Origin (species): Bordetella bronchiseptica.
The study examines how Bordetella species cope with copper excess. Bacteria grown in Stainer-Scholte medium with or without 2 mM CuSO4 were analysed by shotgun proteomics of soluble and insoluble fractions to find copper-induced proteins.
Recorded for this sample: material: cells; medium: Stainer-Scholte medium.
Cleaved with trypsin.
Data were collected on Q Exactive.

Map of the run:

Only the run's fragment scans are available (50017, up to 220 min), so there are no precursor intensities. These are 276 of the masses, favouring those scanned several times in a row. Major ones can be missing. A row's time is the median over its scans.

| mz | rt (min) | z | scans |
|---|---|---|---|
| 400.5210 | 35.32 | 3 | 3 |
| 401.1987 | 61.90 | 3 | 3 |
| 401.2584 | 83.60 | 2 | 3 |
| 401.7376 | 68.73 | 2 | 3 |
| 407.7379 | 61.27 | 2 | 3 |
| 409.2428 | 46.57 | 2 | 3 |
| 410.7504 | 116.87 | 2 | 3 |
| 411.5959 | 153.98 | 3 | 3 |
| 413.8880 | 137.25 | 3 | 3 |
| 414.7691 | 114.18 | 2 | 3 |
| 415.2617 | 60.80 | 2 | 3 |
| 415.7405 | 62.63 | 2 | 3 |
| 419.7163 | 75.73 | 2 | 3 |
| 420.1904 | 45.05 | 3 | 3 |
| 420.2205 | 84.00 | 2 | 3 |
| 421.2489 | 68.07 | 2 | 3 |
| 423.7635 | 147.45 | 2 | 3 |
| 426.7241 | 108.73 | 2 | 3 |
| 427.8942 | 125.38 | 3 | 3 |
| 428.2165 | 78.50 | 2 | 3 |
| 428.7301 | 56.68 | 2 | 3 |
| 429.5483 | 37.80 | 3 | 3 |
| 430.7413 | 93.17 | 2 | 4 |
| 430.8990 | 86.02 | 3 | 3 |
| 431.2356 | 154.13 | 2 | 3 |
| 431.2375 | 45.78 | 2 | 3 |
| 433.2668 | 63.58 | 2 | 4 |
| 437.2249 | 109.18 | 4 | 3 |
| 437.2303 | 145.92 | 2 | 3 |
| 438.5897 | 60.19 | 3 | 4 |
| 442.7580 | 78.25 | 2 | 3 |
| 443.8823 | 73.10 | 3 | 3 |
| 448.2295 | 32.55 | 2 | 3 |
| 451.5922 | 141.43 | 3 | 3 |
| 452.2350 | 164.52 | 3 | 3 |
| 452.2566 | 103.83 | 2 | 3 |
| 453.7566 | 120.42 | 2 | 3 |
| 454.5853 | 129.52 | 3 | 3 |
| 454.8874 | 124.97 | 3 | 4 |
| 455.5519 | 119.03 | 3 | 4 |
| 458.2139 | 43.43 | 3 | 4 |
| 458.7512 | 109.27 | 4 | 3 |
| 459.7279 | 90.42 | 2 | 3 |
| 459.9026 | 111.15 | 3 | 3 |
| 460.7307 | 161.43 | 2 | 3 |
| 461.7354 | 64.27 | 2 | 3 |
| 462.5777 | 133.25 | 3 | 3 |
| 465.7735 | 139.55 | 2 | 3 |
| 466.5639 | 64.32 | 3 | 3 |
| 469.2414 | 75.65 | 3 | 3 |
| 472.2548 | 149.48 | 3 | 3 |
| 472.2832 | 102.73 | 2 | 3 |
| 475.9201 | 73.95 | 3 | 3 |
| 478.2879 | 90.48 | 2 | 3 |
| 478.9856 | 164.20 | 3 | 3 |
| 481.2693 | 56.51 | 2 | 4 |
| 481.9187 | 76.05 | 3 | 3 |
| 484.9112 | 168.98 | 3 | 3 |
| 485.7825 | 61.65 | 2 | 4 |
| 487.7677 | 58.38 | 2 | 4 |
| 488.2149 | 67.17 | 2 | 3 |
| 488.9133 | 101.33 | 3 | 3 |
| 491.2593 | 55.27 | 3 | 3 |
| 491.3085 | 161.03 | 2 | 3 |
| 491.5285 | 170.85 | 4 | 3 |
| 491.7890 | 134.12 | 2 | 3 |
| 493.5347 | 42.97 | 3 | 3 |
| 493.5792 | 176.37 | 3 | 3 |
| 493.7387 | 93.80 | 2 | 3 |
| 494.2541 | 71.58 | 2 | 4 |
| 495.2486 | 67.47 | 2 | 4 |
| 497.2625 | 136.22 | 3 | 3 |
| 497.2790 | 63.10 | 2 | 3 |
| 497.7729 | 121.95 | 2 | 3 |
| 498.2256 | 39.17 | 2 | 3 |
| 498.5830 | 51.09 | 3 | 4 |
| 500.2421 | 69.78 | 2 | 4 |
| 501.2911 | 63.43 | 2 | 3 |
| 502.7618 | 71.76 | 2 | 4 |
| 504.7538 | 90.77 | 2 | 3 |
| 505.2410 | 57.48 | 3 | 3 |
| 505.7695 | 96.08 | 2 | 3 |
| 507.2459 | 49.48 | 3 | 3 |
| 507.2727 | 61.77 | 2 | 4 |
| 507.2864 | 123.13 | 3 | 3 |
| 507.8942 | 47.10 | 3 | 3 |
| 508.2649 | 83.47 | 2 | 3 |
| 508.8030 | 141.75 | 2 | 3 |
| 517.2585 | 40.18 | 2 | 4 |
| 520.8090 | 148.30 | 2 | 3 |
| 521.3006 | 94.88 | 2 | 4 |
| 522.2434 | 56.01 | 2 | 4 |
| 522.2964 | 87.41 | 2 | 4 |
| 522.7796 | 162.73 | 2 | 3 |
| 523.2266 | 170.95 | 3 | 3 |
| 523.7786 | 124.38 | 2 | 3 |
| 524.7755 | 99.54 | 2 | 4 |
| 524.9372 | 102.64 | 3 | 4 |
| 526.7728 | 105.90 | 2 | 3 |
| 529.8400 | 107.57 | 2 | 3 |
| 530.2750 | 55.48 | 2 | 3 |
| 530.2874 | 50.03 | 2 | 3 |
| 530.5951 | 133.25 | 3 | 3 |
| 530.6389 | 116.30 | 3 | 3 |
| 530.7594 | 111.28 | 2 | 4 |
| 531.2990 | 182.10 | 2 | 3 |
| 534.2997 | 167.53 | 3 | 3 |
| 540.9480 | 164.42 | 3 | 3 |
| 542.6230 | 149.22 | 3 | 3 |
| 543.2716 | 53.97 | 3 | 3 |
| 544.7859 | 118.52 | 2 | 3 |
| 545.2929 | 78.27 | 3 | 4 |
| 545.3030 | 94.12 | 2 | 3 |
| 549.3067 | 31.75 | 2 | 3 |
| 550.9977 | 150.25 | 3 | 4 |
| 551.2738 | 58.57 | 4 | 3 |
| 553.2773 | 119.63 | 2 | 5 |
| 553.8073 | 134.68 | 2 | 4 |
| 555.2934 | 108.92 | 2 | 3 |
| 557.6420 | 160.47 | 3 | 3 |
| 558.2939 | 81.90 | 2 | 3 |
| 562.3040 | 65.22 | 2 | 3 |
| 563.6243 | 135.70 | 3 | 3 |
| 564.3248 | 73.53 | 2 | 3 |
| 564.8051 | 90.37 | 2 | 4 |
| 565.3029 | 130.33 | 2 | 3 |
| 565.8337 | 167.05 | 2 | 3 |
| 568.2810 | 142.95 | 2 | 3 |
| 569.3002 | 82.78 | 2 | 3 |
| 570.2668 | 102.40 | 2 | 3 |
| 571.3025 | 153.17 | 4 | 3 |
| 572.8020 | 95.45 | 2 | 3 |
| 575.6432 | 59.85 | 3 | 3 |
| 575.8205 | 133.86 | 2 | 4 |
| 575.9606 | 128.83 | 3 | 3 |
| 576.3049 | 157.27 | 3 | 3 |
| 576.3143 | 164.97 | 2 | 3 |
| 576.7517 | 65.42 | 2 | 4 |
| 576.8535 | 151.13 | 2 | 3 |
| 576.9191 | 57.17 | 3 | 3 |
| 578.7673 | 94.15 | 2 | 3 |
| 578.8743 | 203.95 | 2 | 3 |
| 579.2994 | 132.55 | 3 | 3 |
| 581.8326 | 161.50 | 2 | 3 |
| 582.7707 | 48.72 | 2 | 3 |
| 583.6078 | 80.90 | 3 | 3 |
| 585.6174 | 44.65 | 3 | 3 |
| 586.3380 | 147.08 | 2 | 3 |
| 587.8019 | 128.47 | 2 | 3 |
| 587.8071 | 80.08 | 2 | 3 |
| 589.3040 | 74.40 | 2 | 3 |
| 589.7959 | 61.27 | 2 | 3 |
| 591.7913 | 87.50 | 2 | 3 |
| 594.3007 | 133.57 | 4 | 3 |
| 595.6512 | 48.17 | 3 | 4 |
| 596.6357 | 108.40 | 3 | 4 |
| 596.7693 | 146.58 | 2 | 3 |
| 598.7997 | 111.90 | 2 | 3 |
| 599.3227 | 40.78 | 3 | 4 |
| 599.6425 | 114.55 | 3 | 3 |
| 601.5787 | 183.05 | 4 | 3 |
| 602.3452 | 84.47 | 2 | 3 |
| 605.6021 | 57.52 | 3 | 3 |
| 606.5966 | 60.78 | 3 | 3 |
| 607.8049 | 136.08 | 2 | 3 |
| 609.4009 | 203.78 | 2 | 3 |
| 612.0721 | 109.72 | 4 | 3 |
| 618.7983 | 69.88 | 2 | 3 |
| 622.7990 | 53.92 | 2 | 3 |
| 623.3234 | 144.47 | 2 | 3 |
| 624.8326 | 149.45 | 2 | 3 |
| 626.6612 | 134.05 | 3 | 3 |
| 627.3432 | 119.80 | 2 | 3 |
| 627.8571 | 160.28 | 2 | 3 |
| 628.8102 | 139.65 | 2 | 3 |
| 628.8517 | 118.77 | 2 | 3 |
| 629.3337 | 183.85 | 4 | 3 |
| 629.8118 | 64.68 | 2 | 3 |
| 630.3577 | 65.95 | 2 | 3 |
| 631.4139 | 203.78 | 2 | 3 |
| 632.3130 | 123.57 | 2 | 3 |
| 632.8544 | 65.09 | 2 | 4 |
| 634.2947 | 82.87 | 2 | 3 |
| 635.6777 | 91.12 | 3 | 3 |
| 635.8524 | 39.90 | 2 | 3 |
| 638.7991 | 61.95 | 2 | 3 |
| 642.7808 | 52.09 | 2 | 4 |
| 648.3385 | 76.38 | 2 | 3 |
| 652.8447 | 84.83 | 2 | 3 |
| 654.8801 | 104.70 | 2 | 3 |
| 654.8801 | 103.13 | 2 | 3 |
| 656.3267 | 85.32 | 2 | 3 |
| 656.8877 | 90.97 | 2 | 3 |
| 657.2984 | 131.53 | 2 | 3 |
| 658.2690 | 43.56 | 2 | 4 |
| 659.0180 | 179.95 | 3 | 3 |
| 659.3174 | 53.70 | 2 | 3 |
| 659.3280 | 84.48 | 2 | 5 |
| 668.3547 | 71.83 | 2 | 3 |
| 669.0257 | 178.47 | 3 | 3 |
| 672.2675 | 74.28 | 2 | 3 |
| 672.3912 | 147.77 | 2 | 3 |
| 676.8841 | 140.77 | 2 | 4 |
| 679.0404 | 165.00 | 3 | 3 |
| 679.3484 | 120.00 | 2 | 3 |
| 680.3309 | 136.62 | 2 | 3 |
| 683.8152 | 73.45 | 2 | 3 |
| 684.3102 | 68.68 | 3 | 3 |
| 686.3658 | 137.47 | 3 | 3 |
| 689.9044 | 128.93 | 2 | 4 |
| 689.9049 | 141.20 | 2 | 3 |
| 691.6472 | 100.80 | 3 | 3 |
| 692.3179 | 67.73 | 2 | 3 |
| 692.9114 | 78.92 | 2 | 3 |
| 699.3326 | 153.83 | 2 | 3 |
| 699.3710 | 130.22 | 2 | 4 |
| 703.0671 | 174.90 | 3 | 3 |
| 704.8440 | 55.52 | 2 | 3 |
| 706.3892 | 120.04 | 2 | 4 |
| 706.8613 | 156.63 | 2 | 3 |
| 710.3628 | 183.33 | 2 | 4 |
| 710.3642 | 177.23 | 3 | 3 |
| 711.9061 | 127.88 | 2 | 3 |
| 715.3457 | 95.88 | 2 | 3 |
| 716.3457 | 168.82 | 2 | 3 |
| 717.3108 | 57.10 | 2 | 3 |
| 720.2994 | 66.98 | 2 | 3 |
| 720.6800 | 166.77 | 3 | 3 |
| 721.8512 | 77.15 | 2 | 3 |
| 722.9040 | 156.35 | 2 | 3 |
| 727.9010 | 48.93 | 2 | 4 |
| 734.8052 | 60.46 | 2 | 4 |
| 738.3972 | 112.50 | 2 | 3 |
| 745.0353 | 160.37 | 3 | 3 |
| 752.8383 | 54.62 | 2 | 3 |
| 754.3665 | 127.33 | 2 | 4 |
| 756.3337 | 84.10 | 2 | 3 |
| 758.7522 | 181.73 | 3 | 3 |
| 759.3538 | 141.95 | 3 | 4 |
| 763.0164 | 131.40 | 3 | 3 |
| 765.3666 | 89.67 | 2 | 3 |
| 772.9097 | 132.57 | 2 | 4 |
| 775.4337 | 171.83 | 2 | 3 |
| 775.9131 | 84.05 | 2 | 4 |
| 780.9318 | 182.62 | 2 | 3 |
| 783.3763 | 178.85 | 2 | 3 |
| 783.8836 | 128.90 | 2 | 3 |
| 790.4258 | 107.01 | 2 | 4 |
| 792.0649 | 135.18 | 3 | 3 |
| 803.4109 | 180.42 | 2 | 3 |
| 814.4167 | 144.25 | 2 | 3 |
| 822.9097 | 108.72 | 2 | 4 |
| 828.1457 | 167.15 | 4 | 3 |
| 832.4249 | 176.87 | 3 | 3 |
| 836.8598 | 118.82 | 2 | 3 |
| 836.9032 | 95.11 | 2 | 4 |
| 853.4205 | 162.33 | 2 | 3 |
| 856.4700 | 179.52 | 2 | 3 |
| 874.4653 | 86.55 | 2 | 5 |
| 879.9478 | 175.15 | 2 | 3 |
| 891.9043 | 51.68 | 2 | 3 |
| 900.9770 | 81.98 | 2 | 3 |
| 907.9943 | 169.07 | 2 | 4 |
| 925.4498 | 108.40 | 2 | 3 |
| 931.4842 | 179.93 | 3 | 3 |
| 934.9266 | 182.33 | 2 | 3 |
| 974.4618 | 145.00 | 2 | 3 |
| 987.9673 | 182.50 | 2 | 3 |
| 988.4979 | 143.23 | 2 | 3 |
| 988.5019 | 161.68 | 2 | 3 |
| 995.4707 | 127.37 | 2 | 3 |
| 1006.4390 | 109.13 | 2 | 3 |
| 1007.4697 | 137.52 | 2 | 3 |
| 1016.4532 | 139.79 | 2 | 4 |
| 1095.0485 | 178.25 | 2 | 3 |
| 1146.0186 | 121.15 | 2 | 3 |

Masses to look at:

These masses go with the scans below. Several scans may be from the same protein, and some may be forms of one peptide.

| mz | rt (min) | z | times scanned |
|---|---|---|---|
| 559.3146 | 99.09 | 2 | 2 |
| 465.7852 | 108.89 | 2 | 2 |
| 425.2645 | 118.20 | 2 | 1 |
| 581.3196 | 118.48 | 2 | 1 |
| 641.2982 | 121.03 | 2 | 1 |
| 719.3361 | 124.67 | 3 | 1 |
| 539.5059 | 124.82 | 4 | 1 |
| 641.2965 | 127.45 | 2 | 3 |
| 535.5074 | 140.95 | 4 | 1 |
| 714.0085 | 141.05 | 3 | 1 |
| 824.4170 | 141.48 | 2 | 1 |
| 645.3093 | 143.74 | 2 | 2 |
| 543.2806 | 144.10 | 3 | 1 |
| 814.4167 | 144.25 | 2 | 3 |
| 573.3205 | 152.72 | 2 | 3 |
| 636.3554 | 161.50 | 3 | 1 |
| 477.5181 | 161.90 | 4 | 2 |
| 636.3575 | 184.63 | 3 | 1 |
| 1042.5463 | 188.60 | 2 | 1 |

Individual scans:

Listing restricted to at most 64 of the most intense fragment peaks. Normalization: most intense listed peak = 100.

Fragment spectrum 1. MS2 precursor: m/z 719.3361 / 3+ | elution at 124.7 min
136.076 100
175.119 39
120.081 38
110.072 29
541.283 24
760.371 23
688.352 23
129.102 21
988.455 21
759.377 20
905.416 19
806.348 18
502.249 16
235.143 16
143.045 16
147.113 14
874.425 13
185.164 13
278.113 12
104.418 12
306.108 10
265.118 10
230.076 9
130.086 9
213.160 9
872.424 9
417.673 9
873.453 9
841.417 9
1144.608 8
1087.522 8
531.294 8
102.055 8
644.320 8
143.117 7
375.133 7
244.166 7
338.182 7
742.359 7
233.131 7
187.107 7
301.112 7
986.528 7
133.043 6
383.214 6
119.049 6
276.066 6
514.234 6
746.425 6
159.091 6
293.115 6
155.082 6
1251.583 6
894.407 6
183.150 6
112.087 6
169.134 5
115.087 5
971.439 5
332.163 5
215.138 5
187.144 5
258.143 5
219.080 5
Peaks accounted for:
175.119	y1
383.214	y3
541.283	y5
688.352	y6
759.377	y7
874.425	y8
988.455	y9
1087.522	y10
531.294	b5
806.348	b7
905.416	b8
742.359	y7-NH3
971.439	y9-NH3
841.417	b8-CH4SO
219.080	internal-M[Oxidation]A
230.076	internal-ND
276.066	internal-C[Carbamidomethyl]D
301.112	internal-NDA
375.133	internal-C[Carbamidomethyl]DV
110.072	Imm-H
112.087	Imm-R-NH3
120.081	Imm-F
133.043	Imm-C(cam)
136.076	Imm-Y
Candidates:
#1 KM[Oxidation]AALC[Carbamidomethyl]DVYVNDAFGTAHR selected as M+1 | 98%
Source protein: Phosphoglycerate kinase (pgk, Q7WMK9)

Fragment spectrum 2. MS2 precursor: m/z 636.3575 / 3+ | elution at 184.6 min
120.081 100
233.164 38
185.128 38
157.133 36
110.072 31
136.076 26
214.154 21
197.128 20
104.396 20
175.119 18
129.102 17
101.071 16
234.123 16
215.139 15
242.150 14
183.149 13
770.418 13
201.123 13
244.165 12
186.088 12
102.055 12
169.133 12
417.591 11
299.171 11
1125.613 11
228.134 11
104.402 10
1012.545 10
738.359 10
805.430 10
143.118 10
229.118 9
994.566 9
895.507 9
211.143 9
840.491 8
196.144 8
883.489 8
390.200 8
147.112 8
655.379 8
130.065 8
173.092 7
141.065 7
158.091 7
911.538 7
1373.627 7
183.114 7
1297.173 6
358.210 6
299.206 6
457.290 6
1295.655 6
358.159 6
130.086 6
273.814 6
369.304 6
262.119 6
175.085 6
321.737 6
Peaks accounted for:
147.112	y1
244.165	y2
457.290	y4
895.507	y8
1125.613	y10
805.430	y16++
185.128	b2
1012.545	b11
129.102	y1-H2O
130.086	y1-NH3
157.133	a2
242.150	internal-AAV
299.171	internal-GAAV
110.072	Imm-H
Candidates:
#1 LALDAGAAVMVTSHLGRPK | 90%
Source protein: Phosphoglycerate kinase (pgk, Q7WMK9)

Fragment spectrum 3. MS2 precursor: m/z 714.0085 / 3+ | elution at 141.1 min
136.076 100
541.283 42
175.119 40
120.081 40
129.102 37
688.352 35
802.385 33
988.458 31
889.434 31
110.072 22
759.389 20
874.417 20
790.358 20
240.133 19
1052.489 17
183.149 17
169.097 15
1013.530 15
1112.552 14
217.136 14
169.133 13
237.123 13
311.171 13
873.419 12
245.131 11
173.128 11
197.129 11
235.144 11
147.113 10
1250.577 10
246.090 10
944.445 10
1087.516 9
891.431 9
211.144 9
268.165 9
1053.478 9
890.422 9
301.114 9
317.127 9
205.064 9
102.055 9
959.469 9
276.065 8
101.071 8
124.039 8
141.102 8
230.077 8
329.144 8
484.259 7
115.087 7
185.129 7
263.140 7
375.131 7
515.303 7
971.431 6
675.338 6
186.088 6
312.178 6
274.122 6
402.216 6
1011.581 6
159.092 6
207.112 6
Peaks accounted for:
175.119	y1
312.178	y2
484.259	y4
541.283	y5
688.352	y6
759.389	y7
874.417	y8
988.458	y9
402.216	b4
515.303	b5
790.358	b7
889.434	b8
1052.489	b9
971.431	y9-NH3
185.129	internal-AL
230.077	internal-ND
235.144	internal-VY-CO
263.140	internal-VY
274.122	internal-LC[Carbamidomethyl]
276.065	internal-C[Carbamidomethyl]D
301.114	internal-NDA
329.144	internal-VND
375.131	internal-C[Carbamidomethyl]DV
110.072	Imm-H
120.081	Imm-F
136.076	Imm-Y
Candidates:
#1 KMAALC[Carbamidomethyl]DVYVNDAFGTAHR selected as M+1 | 99%
Source protein: Phosphoglycerate kinase (pgk, Q7WMK9)

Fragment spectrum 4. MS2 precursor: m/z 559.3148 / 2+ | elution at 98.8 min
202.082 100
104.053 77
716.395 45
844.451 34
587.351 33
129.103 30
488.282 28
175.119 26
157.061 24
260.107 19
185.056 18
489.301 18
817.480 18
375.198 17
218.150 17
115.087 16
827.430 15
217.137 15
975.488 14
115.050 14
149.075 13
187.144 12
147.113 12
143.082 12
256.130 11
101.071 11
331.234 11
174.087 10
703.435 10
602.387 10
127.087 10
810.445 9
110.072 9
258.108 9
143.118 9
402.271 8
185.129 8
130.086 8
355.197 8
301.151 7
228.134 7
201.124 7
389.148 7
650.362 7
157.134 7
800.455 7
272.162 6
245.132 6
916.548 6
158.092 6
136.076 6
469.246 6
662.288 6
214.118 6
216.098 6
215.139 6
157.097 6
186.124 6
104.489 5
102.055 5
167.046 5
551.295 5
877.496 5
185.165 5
Peaks accounted for:
147.113	y1
218.150	y2
331.234	y3
402.271	y4
489.301	y5
602.387	y6
703.435	y7
817.480	y8
916.548	y9
202.082	b2
301.151	b3
129.103	y1-H2O
130.086	y1-NH3
201.124	y2-NH3
800.455	y8-NH3
185.056	b2-NH3
174.087	a2
272.162	internal-LSA
Candidates:
#1 SNVNTLSALAK | 99%
Source protein: Phosphoglycerate kinase (pgk, Q7WMK9)
Apparently also in the isolation window: AAMQEVLAER, charge 2, m/z 559.29; its peaks: b2 143.082, y1 175.119, y3 375.198, y4 488.282, y5 587.351, y6 716.395, y7 844.451, y8 975.488

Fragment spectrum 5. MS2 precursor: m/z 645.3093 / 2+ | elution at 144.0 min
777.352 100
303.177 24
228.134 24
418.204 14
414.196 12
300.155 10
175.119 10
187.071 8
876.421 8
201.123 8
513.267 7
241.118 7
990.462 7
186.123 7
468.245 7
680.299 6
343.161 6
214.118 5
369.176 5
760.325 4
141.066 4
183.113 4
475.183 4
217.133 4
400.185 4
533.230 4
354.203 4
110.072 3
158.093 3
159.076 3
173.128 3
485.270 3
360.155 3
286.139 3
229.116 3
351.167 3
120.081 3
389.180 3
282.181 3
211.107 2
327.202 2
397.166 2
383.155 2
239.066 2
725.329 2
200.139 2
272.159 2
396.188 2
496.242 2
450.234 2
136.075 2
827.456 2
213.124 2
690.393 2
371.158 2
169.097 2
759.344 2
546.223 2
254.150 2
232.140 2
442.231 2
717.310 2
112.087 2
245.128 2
Peaks accounted for:
175.119	y1
232.140	y2
303.177	y3
418.204	y4
533.230	y5
680.299	y6
777.352	y7
389.180	y7++
876.421	y8
990.462	y9
187.071	b2
300.155	b3
414.196	b4
513.267	b5
158.093	y1-NH3
759.344	y7-H2O
760.325	y7-NH3
396.188	b4-H2O
496.242	b5-NH3
159.076	a2
272.159	a3
485.270	a5
186.123	internal-NV-CO
200.139	internal-LN-CO
201.123	internal-DL-CO
214.118	internal-NV
217.133	internal-PF-CO
228.134	internal-LN
229.116	internal-DL
245.128	internal-PF
327.202	internal-LNV
343.161	internal-DLN
360.155	internal-PFD
442.231	internal-DLNV
475.183	internal-PFDD
546.223	internal-PFDDA
112.087	Imm-R-NH3
120.081	Imm-F
Candidates:
#1 ADLNVPFDDAGR | 99%
Source protein: Phosphoglycerate kinase (pgk, Q7WMK9)

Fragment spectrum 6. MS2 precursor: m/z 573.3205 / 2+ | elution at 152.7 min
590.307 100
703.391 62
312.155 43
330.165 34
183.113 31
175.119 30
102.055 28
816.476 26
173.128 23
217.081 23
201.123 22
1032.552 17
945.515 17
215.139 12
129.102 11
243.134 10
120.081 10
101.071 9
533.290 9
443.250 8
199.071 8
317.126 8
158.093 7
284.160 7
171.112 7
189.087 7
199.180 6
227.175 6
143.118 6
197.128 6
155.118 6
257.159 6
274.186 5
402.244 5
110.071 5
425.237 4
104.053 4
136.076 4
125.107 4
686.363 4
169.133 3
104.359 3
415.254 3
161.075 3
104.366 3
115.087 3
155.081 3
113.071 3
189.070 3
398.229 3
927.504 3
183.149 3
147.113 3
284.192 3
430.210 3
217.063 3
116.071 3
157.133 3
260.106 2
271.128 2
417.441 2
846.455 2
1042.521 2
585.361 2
Peaks accounted for:
175.119	y1
274.186	y2
402.244	y3
533.290	y4
590.307	y5
703.391	y6
816.476	y7
945.515	y8
1032.552	y9
201.123	b2
330.165	b3
443.250	b4
158.093	y1-NH3
257.159	y2-NH3
686.363	y6-NH3
927.504	y8-H2O
183.113	b2-H2O
312.155	b3-H2O
425.237	b4-H2O
173.128	a2
415.254	a4
143.118	internal-LG-CO
161.075	internal-GM-CO
171.112	internal-LG
189.070	internal-GM
189.087	internal-SE-CO
199.071	internal-SE-H2O
199.180	internal-LL-CO
215.139	internal-EL-CO
217.081	internal-SE
227.175	internal-LL
243.134	internal-EL
260.106	internal-MQ
317.126	internal-GMQ
430.210	internal-LGMQ
101.071	Imm-Q
102.055	Imm-E
104.053	Imm-M
Candidates:
#1 LSELLGMQVR | 99%
Source protein: Phosphoglycerate kinase (pgk, Q7WMK9)

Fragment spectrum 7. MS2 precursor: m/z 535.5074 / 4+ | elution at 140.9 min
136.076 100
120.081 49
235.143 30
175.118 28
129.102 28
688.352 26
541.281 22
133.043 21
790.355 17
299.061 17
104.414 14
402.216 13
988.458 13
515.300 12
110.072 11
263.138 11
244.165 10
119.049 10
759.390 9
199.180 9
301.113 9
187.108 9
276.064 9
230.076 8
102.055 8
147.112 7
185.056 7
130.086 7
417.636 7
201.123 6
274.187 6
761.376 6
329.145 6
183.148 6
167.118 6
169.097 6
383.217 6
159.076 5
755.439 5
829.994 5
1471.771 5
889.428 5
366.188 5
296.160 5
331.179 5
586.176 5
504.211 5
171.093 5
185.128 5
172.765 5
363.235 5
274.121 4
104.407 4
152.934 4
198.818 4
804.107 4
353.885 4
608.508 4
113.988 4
Peaks accounted for:
175.118	y1
383.217	y3
541.281	y5
688.352	y6
759.390	y7
988.458	y9
331.179	b3
402.216	b4
515.300	b5
790.355	b7
889.428	b8
366.188	y3-NH3
159.076	internal-GT
185.128	internal-AL
230.076	internal-ND
235.143	internal-VY-CO
263.138	internal-VY
274.121	internal-LC[Carbamidomethyl]
276.064	internal-C[Carbamidomethyl]D
301.113	internal-NDA
329.145	internal-VND
110.072	Imm-H
120.081	Imm-F
133.043	Imm-C(cam)
136.076	Imm-Y
Candidates:
#1 KMAALC[Carbamidomethyl]DVYVNDAFGTAHR | 99%
Source protein: Phosphoglycerate kinase (pgk, Q7WMK9)

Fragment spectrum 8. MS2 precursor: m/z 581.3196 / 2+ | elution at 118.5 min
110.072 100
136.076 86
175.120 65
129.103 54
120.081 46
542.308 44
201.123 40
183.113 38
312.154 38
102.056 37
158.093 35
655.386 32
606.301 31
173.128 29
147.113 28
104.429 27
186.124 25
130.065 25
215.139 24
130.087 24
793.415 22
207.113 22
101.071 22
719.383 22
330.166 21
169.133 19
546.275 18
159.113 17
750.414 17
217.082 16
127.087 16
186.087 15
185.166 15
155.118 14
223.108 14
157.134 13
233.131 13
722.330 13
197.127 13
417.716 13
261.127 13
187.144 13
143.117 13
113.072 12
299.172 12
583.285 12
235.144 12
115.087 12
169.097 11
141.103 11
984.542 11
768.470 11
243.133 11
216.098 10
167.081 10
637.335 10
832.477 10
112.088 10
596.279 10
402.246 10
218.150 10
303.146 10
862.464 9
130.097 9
Against scan 6, the neutral mass is about 16.00 Da heavier. Recurring here: that scan's b2, b3, y1 and y3. Moved by the same mass: scan 6's y5 to 606.301, y6 to 719.383, y7 to 832.477.
Peaks accounted for:
175.120	y1
402.246	y3
606.301	y5
719.383	y6
832.477	y7
201.123	b2
330.166	b3
158.093	y1-NH3
542.308	y5-CH4SO
655.386	y6-CH4SO
768.470	y7-CH4SO
984.542	y9-CH4SO
183.113	b2-H2O
312.154	b3-H2O
173.128	a2
101.071	Imm-Q
102.056	Imm-E
112.088	Imm-R-NH3
Candidates:
#1 LSELLGM[Oxidation]QVR | 99%
Source protein: Phosphoglycerate kinase (pgk, Q7WMK9)

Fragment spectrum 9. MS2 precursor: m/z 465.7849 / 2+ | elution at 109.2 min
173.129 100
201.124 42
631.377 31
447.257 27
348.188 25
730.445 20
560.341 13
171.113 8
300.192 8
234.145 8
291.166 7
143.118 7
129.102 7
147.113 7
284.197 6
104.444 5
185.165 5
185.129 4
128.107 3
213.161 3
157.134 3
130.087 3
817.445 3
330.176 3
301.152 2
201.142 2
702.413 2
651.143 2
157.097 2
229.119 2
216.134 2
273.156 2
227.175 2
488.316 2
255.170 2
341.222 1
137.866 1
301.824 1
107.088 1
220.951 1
Peaks accounted for:
147.113	y1
234.145	y2
291.166	y3
348.188	y4
447.257	y5
560.341	y6
631.377	y7
730.445	y8
201.124	b2
300.192	b3
129.102	y1-H2O
130.087	y1-NH3
216.134	y2-H2O
273.156	y3-H2O
330.176	y4-H2O
173.129	a2
143.118	internal-VA-CO
157.097	internal-VG
157.134	internal-AI-CO
171.113	internal-VA
185.129	internal-AI
185.165	internal-LV-CO
213.161	internal-LV
284.197	internal-LVA
301.152	internal-VGGS
Candidates:
#1 SLVAIVGGSK | 99%
Source protein: Phosphoglycerate kinase (pgk, Q7WMK9)

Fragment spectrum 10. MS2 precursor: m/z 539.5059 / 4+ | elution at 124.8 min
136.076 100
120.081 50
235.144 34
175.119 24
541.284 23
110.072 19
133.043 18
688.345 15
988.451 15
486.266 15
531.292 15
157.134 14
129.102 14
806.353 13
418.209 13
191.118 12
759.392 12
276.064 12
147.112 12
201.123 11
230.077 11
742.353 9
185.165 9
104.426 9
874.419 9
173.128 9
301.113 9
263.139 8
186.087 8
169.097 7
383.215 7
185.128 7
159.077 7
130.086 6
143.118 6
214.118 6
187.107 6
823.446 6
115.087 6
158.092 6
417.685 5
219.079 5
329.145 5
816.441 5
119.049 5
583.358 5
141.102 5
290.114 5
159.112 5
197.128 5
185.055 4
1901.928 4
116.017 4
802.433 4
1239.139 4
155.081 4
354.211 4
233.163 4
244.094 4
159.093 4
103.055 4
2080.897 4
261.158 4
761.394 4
Compared with scan 7, the neutral mass is about 15.99 Da heavier. Shared peaks include that scan's y1, y3, y5, y6, y7 and y9. Moved by the same mass: that scan's b4 to 418.209, b5 to 531.292, b7 to 806.353.
Peaks accounted for:
175.119	y1
383.215	y3
541.284	y5
688.345	y6
759.392	y7
874.419	y8
988.451	y9
418.209	b4
531.292	b5
806.353	b7
158.092	y1-NH3
742.353	y7-NH3
354.211	b4-CH4SO
157.134	internal-AL-CO
159.077	internal-GT
185.128	internal-AL
214.118	internal-VN
219.079	internal-M[Oxidation]A
230.077	internal-ND
235.144	internal-VY-CO
263.139	internal-VY
276.064	internal-C[Carbamidomethyl]D
290.114	internal-M[Oxidation]AA
301.113	internal-NDA
329.145	internal-VND
110.072	Imm-H
120.081	Imm-F
133.043	Imm-C(cam)
136.076	Imm-Y
Candidates:
#1 KM[Oxidation]AALC[Carbamidomethyl]DVYVNDAFGTAHR | 99%
Source protein: Phosphoglycerate kinase (pgk, Q7WMK9)

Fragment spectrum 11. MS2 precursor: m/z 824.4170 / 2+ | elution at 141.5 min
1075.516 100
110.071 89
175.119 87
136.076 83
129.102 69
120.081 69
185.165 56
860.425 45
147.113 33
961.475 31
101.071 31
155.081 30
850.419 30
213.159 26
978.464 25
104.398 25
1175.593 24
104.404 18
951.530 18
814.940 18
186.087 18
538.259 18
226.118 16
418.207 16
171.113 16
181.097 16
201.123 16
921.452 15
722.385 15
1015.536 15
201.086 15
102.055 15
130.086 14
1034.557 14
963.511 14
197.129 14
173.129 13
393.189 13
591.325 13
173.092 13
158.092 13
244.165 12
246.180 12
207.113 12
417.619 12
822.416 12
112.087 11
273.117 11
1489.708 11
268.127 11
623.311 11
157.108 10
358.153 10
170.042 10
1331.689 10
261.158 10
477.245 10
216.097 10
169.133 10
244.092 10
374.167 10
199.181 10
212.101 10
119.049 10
Peaks accounted for:
175.119	y1
860.425	y8
961.475	y9
1175.593	y11
1331.689	y13
374.167	b4
157.108	y1-H2O
158.092	y1-NH3
101.071	Imm-Q
102.055	Imm-E
112.087	Imm-R-NH3
Candidates:
#1 TSQGVTLTPSGEAMLR | 80%
#2 another sequence or form | 20%
Source protein: LysR substrate-binding domain protein (L490_2775, A0ABR4RJX3), if the peptide is right
Apparently also in the isolation window: LVSGEHVGALAM[Oxidation]SEPGAGSDVVSMR, charge 3, m/z 824.73; its peaks: b2 213.159, y3 393.189, y5 591.325, b6 623.311, b7 722.385, y10 978.464, b11 1034.557, y11 1075.516

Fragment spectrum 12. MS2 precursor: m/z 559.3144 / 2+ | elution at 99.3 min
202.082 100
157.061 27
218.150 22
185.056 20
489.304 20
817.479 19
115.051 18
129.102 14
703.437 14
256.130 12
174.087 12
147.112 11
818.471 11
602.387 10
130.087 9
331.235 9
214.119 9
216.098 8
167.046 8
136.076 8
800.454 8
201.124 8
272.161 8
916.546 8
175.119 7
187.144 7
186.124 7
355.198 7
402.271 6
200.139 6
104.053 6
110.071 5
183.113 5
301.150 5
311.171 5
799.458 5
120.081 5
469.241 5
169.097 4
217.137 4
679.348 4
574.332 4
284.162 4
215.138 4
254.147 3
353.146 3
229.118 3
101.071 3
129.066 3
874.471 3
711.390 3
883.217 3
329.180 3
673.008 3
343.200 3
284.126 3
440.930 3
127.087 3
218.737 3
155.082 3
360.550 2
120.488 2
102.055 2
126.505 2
Same precursor as scan 4. Shared peaks include scan 4's y2, y3, y4, y5, y6, y7, y8 and y9.
Peaks accounted for:
147.112	y1
218.150	y2
331.235	y3
402.271	y4
489.304	y5
602.387	y6
703.437	y7
817.479	y8
916.546	y9
202.082	b2
301.150	b3
129.102	y1-H2O
130.087	y1-NH3
200.139	y2-H2O
201.124	y2-NH3
800.454	y8-NH3
185.056	b2-NH3
284.126	b3-NH3
174.087	a2
186.124	internal-NV-CO
187.144	internal-TL-CO
214.119	internal-NV
215.138	internal-TL
216.098	internal-NT
272.161	internal-LSA
311.171	internal-NTL-H2O
329.180	internal-NTL
343.200	internal-SALA
Candidates:
#1 SNVNTLSALAK | 99%
Source protein: Phosphoglycerate kinase (pgk, Q7WMK9)

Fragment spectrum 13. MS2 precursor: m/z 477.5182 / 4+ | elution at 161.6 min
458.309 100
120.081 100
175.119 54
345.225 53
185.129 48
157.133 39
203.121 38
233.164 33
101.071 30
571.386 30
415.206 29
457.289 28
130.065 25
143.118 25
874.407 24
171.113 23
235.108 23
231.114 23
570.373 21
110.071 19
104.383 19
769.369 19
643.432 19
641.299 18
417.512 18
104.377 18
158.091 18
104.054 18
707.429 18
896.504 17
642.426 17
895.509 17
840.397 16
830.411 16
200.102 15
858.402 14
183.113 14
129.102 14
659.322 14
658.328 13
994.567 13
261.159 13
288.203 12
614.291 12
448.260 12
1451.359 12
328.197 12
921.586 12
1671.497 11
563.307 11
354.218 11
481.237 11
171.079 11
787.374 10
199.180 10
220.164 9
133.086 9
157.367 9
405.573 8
The same neutral mass as scan 2, in a different charge state, but 23 min earlier. Recurring here: that scan's b2, y4 and y8.
Peaks accounted for:
457.289	y4
570.373	y5
707.429	y6
354.218	y6++
895.509	y8
448.260	y8++
994.567	y9
563.307	y10++
185.129	b2
129.102	y1-H2O
157.133	a2
104.054	Imm-M
110.071	Imm-H
Candidates:
#1 LALDAGAAVMVTSHLGRPK | 90%
Source protein: Phosphoglycerate kinase (pgk, Q7WMK9)

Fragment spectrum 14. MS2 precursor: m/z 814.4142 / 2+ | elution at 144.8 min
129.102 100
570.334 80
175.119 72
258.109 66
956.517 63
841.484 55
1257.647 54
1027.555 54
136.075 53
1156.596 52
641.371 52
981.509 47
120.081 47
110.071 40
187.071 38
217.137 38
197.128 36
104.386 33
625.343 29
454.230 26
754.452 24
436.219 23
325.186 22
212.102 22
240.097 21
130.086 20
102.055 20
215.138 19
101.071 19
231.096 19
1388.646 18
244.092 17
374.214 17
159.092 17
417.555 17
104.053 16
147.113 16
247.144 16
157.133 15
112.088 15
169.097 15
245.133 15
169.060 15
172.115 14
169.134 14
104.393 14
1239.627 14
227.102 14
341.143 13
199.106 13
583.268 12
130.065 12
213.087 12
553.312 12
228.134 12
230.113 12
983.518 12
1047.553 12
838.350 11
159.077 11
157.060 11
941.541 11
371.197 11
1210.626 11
Peaks accounted for:
175.119	y1
374.214	y3
570.334	y5
641.371	y6
754.452	y7
841.484	y8
956.517	y9
1027.555	y10
1156.596	y11
1257.647	y12
187.071	b2
258.109	b3
371.197	b4
553.312	y5-NH3
1239.627	y12-H2O
169.060	b2-H2O
240.097	b3-H2O
454.230	b5-H2O
583.268	b6-H2O
102.055	a1
159.077	a2
230.113	a3
169.097	internal-AP
169.134	internal-PV-CO
197.128	internal-PV
213.087	internal-TE-H2O
215.138	internal-LT
231.096	internal-TE
101.071	Imm-Q
112.088	Imm-R-NH3
Candidates:
#1 EGALTEADSLAPVAQR | 99%
Source protein: Phosphoglycerate kinase (pgk, Q7WMK9)

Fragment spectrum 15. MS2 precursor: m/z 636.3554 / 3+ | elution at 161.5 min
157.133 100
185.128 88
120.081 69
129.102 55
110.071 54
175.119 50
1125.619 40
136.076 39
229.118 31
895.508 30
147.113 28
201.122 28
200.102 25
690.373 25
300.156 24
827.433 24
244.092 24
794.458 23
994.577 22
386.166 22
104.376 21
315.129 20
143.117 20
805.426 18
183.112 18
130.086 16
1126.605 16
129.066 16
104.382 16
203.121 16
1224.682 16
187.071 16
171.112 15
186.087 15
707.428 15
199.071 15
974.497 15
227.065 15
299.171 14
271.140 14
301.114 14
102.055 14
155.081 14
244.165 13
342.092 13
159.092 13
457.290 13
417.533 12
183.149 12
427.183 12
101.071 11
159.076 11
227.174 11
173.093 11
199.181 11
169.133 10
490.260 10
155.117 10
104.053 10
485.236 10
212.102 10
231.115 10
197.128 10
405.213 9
Same neutral mass as scan 13, at another charge and at about the same time. The peaks in common include that scan's b2, y4, y6, y8 and y9.
Peaks accounted for:
147.113	y1
244.165	y2
457.290	y4
707.428	y6
794.458	y7
895.508	y8
994.577	y9
1125.619	y10
1224.682	y11
805.426	y16++
185.128	b2
129.102	y1-H2O
130.086	y1-NH3
157.133	a2
200.102	internal-AGA
244.092	internal-DAG
271.140	internal-AGAA
299.171	internal-GAAV
300.156	internal-ALD
315.129	internal-DAGA
104.053	Imm-M
110.071	Imm-H
Candidates:
#1 LALDAGAAVMVTSHLGRPK | 99%
Source protein: Phosphoglycerate kinase (pgk, Q7WMK9)
Apparently also in the isolation window: EDDLANDYFHTVSVER, charge 3, m/z 637.29; its peaks: y1 175.119, y4 490.260, y6 690.373, y7 827.433, y8 974.497

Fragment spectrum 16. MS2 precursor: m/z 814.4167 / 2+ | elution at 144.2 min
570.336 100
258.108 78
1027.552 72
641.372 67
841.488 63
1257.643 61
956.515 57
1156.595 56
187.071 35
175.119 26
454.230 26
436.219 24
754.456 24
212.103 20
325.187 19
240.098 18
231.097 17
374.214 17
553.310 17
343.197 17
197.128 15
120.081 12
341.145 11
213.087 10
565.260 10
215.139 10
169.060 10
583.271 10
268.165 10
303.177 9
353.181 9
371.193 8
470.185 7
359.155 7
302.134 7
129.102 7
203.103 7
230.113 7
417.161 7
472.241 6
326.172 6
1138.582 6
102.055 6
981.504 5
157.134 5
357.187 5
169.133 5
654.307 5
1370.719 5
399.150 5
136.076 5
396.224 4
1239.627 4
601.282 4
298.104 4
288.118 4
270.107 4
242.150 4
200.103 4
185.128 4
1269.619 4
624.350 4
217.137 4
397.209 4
Same precursor as scan 14. Shared peaks include scan 14's y5, y6, y7, y8, y9, y10, y11 and y12.
Peaks accounted for:
175.119	y1
303.177	y2
374.214	y3
570.336	y5
641.372	y6
754.456	y7
841.488	y8
956.515	y9
1027.552	y10
1156.595	y11
1257.643	y12
1370.719	y13
187.071	b2
258.108	b3
371.193	b4
472.241	b5
601.282	b6
357.187	y3-NH3
553.310	y5-NH3
624.350	y6-NH3
1138.582	y11-H2O
1239.627	y12-H2O
169.060	b2-H2O
240.098	b3-H2O
353.181	b4-H2O
454.230	b5-H2O
583.271	b6-H2O
654.307	b7-H2O
102.055	a1
230.113	a3
343.197	a4
157.134	internal-AL-CO
169.133	internal-PV-CO
185.128	internal-AL
197.128	internal-PV
200.103	internal-AQ
203.103	internal-TE-CO
213.087	internal-TE-H2O
215.139	internal-LT
231.097	internal-TE
242.150	internal-GAL
268.165	internal-APV
302.134	internal-TEA
396.224	internal-PVAQ
417.161	internal-TEAD
Candidates:
#1 EGALTEADSLAPVAQR | 99%
Source protein: Phosphoglycerate kinase (pgk, Q7WMK9)

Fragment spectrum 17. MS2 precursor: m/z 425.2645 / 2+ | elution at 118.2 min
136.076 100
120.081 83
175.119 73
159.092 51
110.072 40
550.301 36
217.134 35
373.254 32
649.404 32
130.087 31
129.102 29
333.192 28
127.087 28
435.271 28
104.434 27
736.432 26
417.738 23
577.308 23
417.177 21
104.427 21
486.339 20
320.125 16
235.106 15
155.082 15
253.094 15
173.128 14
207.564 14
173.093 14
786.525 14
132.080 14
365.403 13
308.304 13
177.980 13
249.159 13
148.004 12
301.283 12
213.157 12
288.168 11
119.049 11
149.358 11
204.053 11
Peaks accounted for:
175.119	y1
373.254	y3
486.339	y4
649.404	y5
736.432	y6
173.128	a2
136.076	Imm-Y
Candidates:
#1 LSYLVVR | 99%
Source protein: LysR substrate-binding domain protein (L490_2775, A0ABR4RJX3)

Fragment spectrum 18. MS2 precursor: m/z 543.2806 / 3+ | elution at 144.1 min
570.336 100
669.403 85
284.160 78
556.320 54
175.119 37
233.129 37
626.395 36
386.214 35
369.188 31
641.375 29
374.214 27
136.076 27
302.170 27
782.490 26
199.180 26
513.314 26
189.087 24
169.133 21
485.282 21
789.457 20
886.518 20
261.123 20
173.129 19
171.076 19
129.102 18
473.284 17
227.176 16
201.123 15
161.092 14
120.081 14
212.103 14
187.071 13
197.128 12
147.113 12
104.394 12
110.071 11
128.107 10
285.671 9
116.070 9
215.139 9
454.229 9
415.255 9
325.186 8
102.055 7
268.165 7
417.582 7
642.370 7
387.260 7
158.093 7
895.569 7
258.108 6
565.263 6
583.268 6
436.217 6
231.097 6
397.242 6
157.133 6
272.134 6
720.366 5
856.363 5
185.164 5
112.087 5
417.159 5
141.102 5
Same neutral mass as scan 16, in a different charge state and at about the same time. Recurring here: scan 16's b2, b3, y1, y3, y5 and y6.
Peaks accounted for:
175.119	y1
374.214	y3
473.284	y4
570.336	y5
285.671	y5++
641.375	y6
187.071	b2
258.108	b3
158.093	y1-NH3
454.229	b5-H2O
583.268	b6-H2O
856.363	b9-H2O
102.055	a1
268.165	internal-APV
417.159	internal-TEAD
112.087	Imm-R-NH3
Candidates:
#1 EGALTEADSLAPVAQR | 90%
Source protein: Phosphoglycerate kinase (pgk, Q7WMK9)
Apparently also in the isolation window: TSLILAVPNR, charge 2, m/z 542.33; its peaks: b2 189.087, b3 302.170, y3 386.214, b4 415.255, y4 485.282, y5 556.320, y6 669.403, y7 782.490, y8 895.569

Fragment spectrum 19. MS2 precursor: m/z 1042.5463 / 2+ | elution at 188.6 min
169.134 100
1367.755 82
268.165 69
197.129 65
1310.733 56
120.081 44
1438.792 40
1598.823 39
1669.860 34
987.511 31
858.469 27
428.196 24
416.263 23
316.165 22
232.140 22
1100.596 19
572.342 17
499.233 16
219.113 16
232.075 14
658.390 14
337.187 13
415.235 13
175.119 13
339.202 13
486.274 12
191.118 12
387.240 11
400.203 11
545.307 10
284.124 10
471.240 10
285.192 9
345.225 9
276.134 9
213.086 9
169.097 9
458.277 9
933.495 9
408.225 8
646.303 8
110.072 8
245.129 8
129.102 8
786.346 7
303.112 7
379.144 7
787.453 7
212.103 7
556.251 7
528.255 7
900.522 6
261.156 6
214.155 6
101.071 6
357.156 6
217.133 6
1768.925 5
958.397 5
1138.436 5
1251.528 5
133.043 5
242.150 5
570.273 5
Peaks accounted for:
175.119	y1
232.140	y2
345.225	y3
416.263	y4
545.307	y5
658.390	y6
858.469	y8
987.511	y9
1100.596	y10
1310.733	y12
1367.755	y13
1438.792	y14
1598.823	y15
1669.860	y16
1768.925	y17
933.495	y18++
219.113	b2
316.165	b3
415.235	b4
486.274	b5
646.303	b6
191.118	a2
387.240	a4
458.277	a5
169.097	internal-AP
169.134	internal-PV-CO
197.129	internal-PV
232.075	internal-AC[Carbamidomethyl]
242.150	internal-ALG
268.165	internal-APV
303.112	internal-AC[Carbamidomethyl]A
339.202	internal-APVA
428.196	internal-PVAC[Carbamidomethyl]
499.233	internal-PVAC[Carbamidomethyl]A
120.081	Imm-F
133.043	Imm-C(cam)
Candidates:
#1 FAPVAC[Carbamidomethyl]AGPLLEAELEALGR | 99%
Source protein: Phosphoglycerate kinase (pgk, Q7WMK9)

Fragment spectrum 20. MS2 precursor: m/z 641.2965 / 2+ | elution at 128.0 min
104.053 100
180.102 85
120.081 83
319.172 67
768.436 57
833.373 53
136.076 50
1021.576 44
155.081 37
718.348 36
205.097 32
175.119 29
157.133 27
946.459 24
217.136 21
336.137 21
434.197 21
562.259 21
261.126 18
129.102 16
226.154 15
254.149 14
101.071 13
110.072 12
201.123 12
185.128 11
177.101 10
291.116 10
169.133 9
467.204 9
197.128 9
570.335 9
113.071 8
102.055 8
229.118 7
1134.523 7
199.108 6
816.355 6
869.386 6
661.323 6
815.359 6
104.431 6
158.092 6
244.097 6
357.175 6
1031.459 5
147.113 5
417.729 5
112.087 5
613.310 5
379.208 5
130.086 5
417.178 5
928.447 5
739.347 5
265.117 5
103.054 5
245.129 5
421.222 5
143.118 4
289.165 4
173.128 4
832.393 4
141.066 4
Peaks accounted for: none made
Candidates: no confident match

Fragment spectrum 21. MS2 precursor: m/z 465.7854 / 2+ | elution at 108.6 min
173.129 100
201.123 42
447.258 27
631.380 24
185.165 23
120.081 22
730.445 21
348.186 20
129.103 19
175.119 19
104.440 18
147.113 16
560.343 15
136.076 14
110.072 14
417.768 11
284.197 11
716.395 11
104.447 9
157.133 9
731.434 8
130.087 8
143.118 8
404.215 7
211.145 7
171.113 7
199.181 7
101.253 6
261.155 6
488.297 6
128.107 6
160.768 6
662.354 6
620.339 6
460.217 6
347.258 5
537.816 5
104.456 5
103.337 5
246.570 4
Same precursor as scan 9. Shared peaks include that scan's b2, y1, y4, y5, y6, y7 and y8.
Peaks accounted for:
147.113	y1
348.186	y4
447.258	y5
560.343	y6
631.380	y7
730.445	y8
201.123	b2
129.103	y1-H2O
130.087	y1-NH3
173.129	a2
143.118	internal-VA-CO
171.113	internal-VA
284.197	internal-LVA
Candidates:
#1 SLVAIVGGSK | 99%
Source protein: Phosphoglycerate kinase (pgk, Q7WMK9)

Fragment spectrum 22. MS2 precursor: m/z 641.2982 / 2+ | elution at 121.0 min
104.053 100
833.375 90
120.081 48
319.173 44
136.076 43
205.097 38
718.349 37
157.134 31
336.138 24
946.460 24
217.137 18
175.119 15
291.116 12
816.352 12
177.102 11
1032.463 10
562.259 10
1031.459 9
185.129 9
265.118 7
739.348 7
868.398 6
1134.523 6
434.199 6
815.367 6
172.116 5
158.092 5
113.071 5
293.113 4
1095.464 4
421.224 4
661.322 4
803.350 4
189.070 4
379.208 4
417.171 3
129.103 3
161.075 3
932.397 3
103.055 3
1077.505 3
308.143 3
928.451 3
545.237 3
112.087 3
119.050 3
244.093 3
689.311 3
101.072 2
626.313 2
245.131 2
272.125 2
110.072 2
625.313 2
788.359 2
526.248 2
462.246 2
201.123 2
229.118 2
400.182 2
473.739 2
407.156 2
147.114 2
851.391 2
Peaks accounted for: none made
Candidates: no confident match
Several fragments fit a peptide of similar m/z: AIYENYM[Oxidation]GFR, charge 2, m/z 640.29; its peaks: y1 175.119, b2 185.129, y3 379.208, y4 526.248, y5 689.311, y6 803.350, y7 932.397, y8 1095.464

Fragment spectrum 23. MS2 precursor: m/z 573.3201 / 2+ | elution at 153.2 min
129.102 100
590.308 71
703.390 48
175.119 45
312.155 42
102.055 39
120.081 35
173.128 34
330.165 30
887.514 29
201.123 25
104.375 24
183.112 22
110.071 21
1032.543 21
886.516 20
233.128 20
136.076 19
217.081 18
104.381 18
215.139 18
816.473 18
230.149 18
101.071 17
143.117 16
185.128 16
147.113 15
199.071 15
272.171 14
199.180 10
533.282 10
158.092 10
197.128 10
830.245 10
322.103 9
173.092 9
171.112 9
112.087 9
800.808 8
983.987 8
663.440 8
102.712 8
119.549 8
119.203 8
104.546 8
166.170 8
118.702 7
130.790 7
Same precursor as scan 6. Shared peaks include scan 6's b2, b3, y1, y4, y5, y6, y7 and y9.
Peaks accounted for:
175.119	y1
533.282	y4
590.308	y5
703.390	y6
816.473	y7
1032.543	y9
201.123	b2
330.165	b3
158.092	y1-NH3
183.112	b2-H2O
312.155	b3-H2O
173.128	a2
101.071	Imm-Q
102.055	Imm-E
112.087	Imm-R-NH3
Candidates:
#1 LSELLGMQVR | 99%
Source protein: Phosphoglycerate kinase (pgk, Q7WMK9)

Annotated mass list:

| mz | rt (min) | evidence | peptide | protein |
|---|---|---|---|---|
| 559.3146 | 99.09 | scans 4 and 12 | SNVNTLSALAK | pgk |
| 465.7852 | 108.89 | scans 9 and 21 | SLVAIVGGSK | pgk |
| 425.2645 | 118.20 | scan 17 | LSYLVVR | LysR substrate-binding domain protein (A0ABR4RJX3) |
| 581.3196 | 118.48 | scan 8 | LSELLGM[Oxidation]QVR | pgk |
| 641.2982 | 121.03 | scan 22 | unassigned | - |
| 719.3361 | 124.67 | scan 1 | KM[Oxidation]AALC[Carbamidomethyl]DVYVNDAFGTAHR selected as M+1 | pgk |
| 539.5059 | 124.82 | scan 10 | KM[Oxidation]AALC[Carbamidomethyl]DVYVNDAFGTAHR | pgk |
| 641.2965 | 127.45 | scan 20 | unassigned | - |
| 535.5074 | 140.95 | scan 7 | KMAALC[Carbamidomethyl]DVYVNDAFGTAHR | pgk |
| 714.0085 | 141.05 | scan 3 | KMAALC[Carbamidomethyl]DVYVNDAFGTAHR selected as M+1 | pgk |
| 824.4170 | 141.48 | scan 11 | TSQGVTLTPSGEAMLR (uncertain) | LysR substrate-binding domain protein (A0ABR4RJX3), if the peptide is right |
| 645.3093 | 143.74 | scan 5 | ADLNVPFDDAGR | pgk |
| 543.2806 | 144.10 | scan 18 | EGALTEADSLAPVAQR | pgk |
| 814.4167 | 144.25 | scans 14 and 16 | EGALTEADSLAPVAQR | pgk |
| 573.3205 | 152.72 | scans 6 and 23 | LSELLGMQVR | pgk |
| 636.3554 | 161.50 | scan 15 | LALDAGAAVMVTSHLGRPK | pgk |
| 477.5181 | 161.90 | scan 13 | LALDAGAAVMVTSHLGRPK | pgk |
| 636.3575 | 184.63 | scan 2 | LALDAGAAVMVTSHLGRPK | pgk |
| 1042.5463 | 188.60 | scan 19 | FAPVAC[Carbamidomethyl]AGPLLEAELEALGR | pgk |

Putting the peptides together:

- Scans 1, 2, 3, 4, 5, 6, 7, 8, 9, 10, 12, 13, 14, 15, 16, 18, 19, 21 and 23: 8 peptides of Phosphoglycerate kinase (pgk, Q7WMK9). These scans cover residues 2-12, 25-36, 52-96, 134-152, 163-182 and 190-199 of its 397 residues.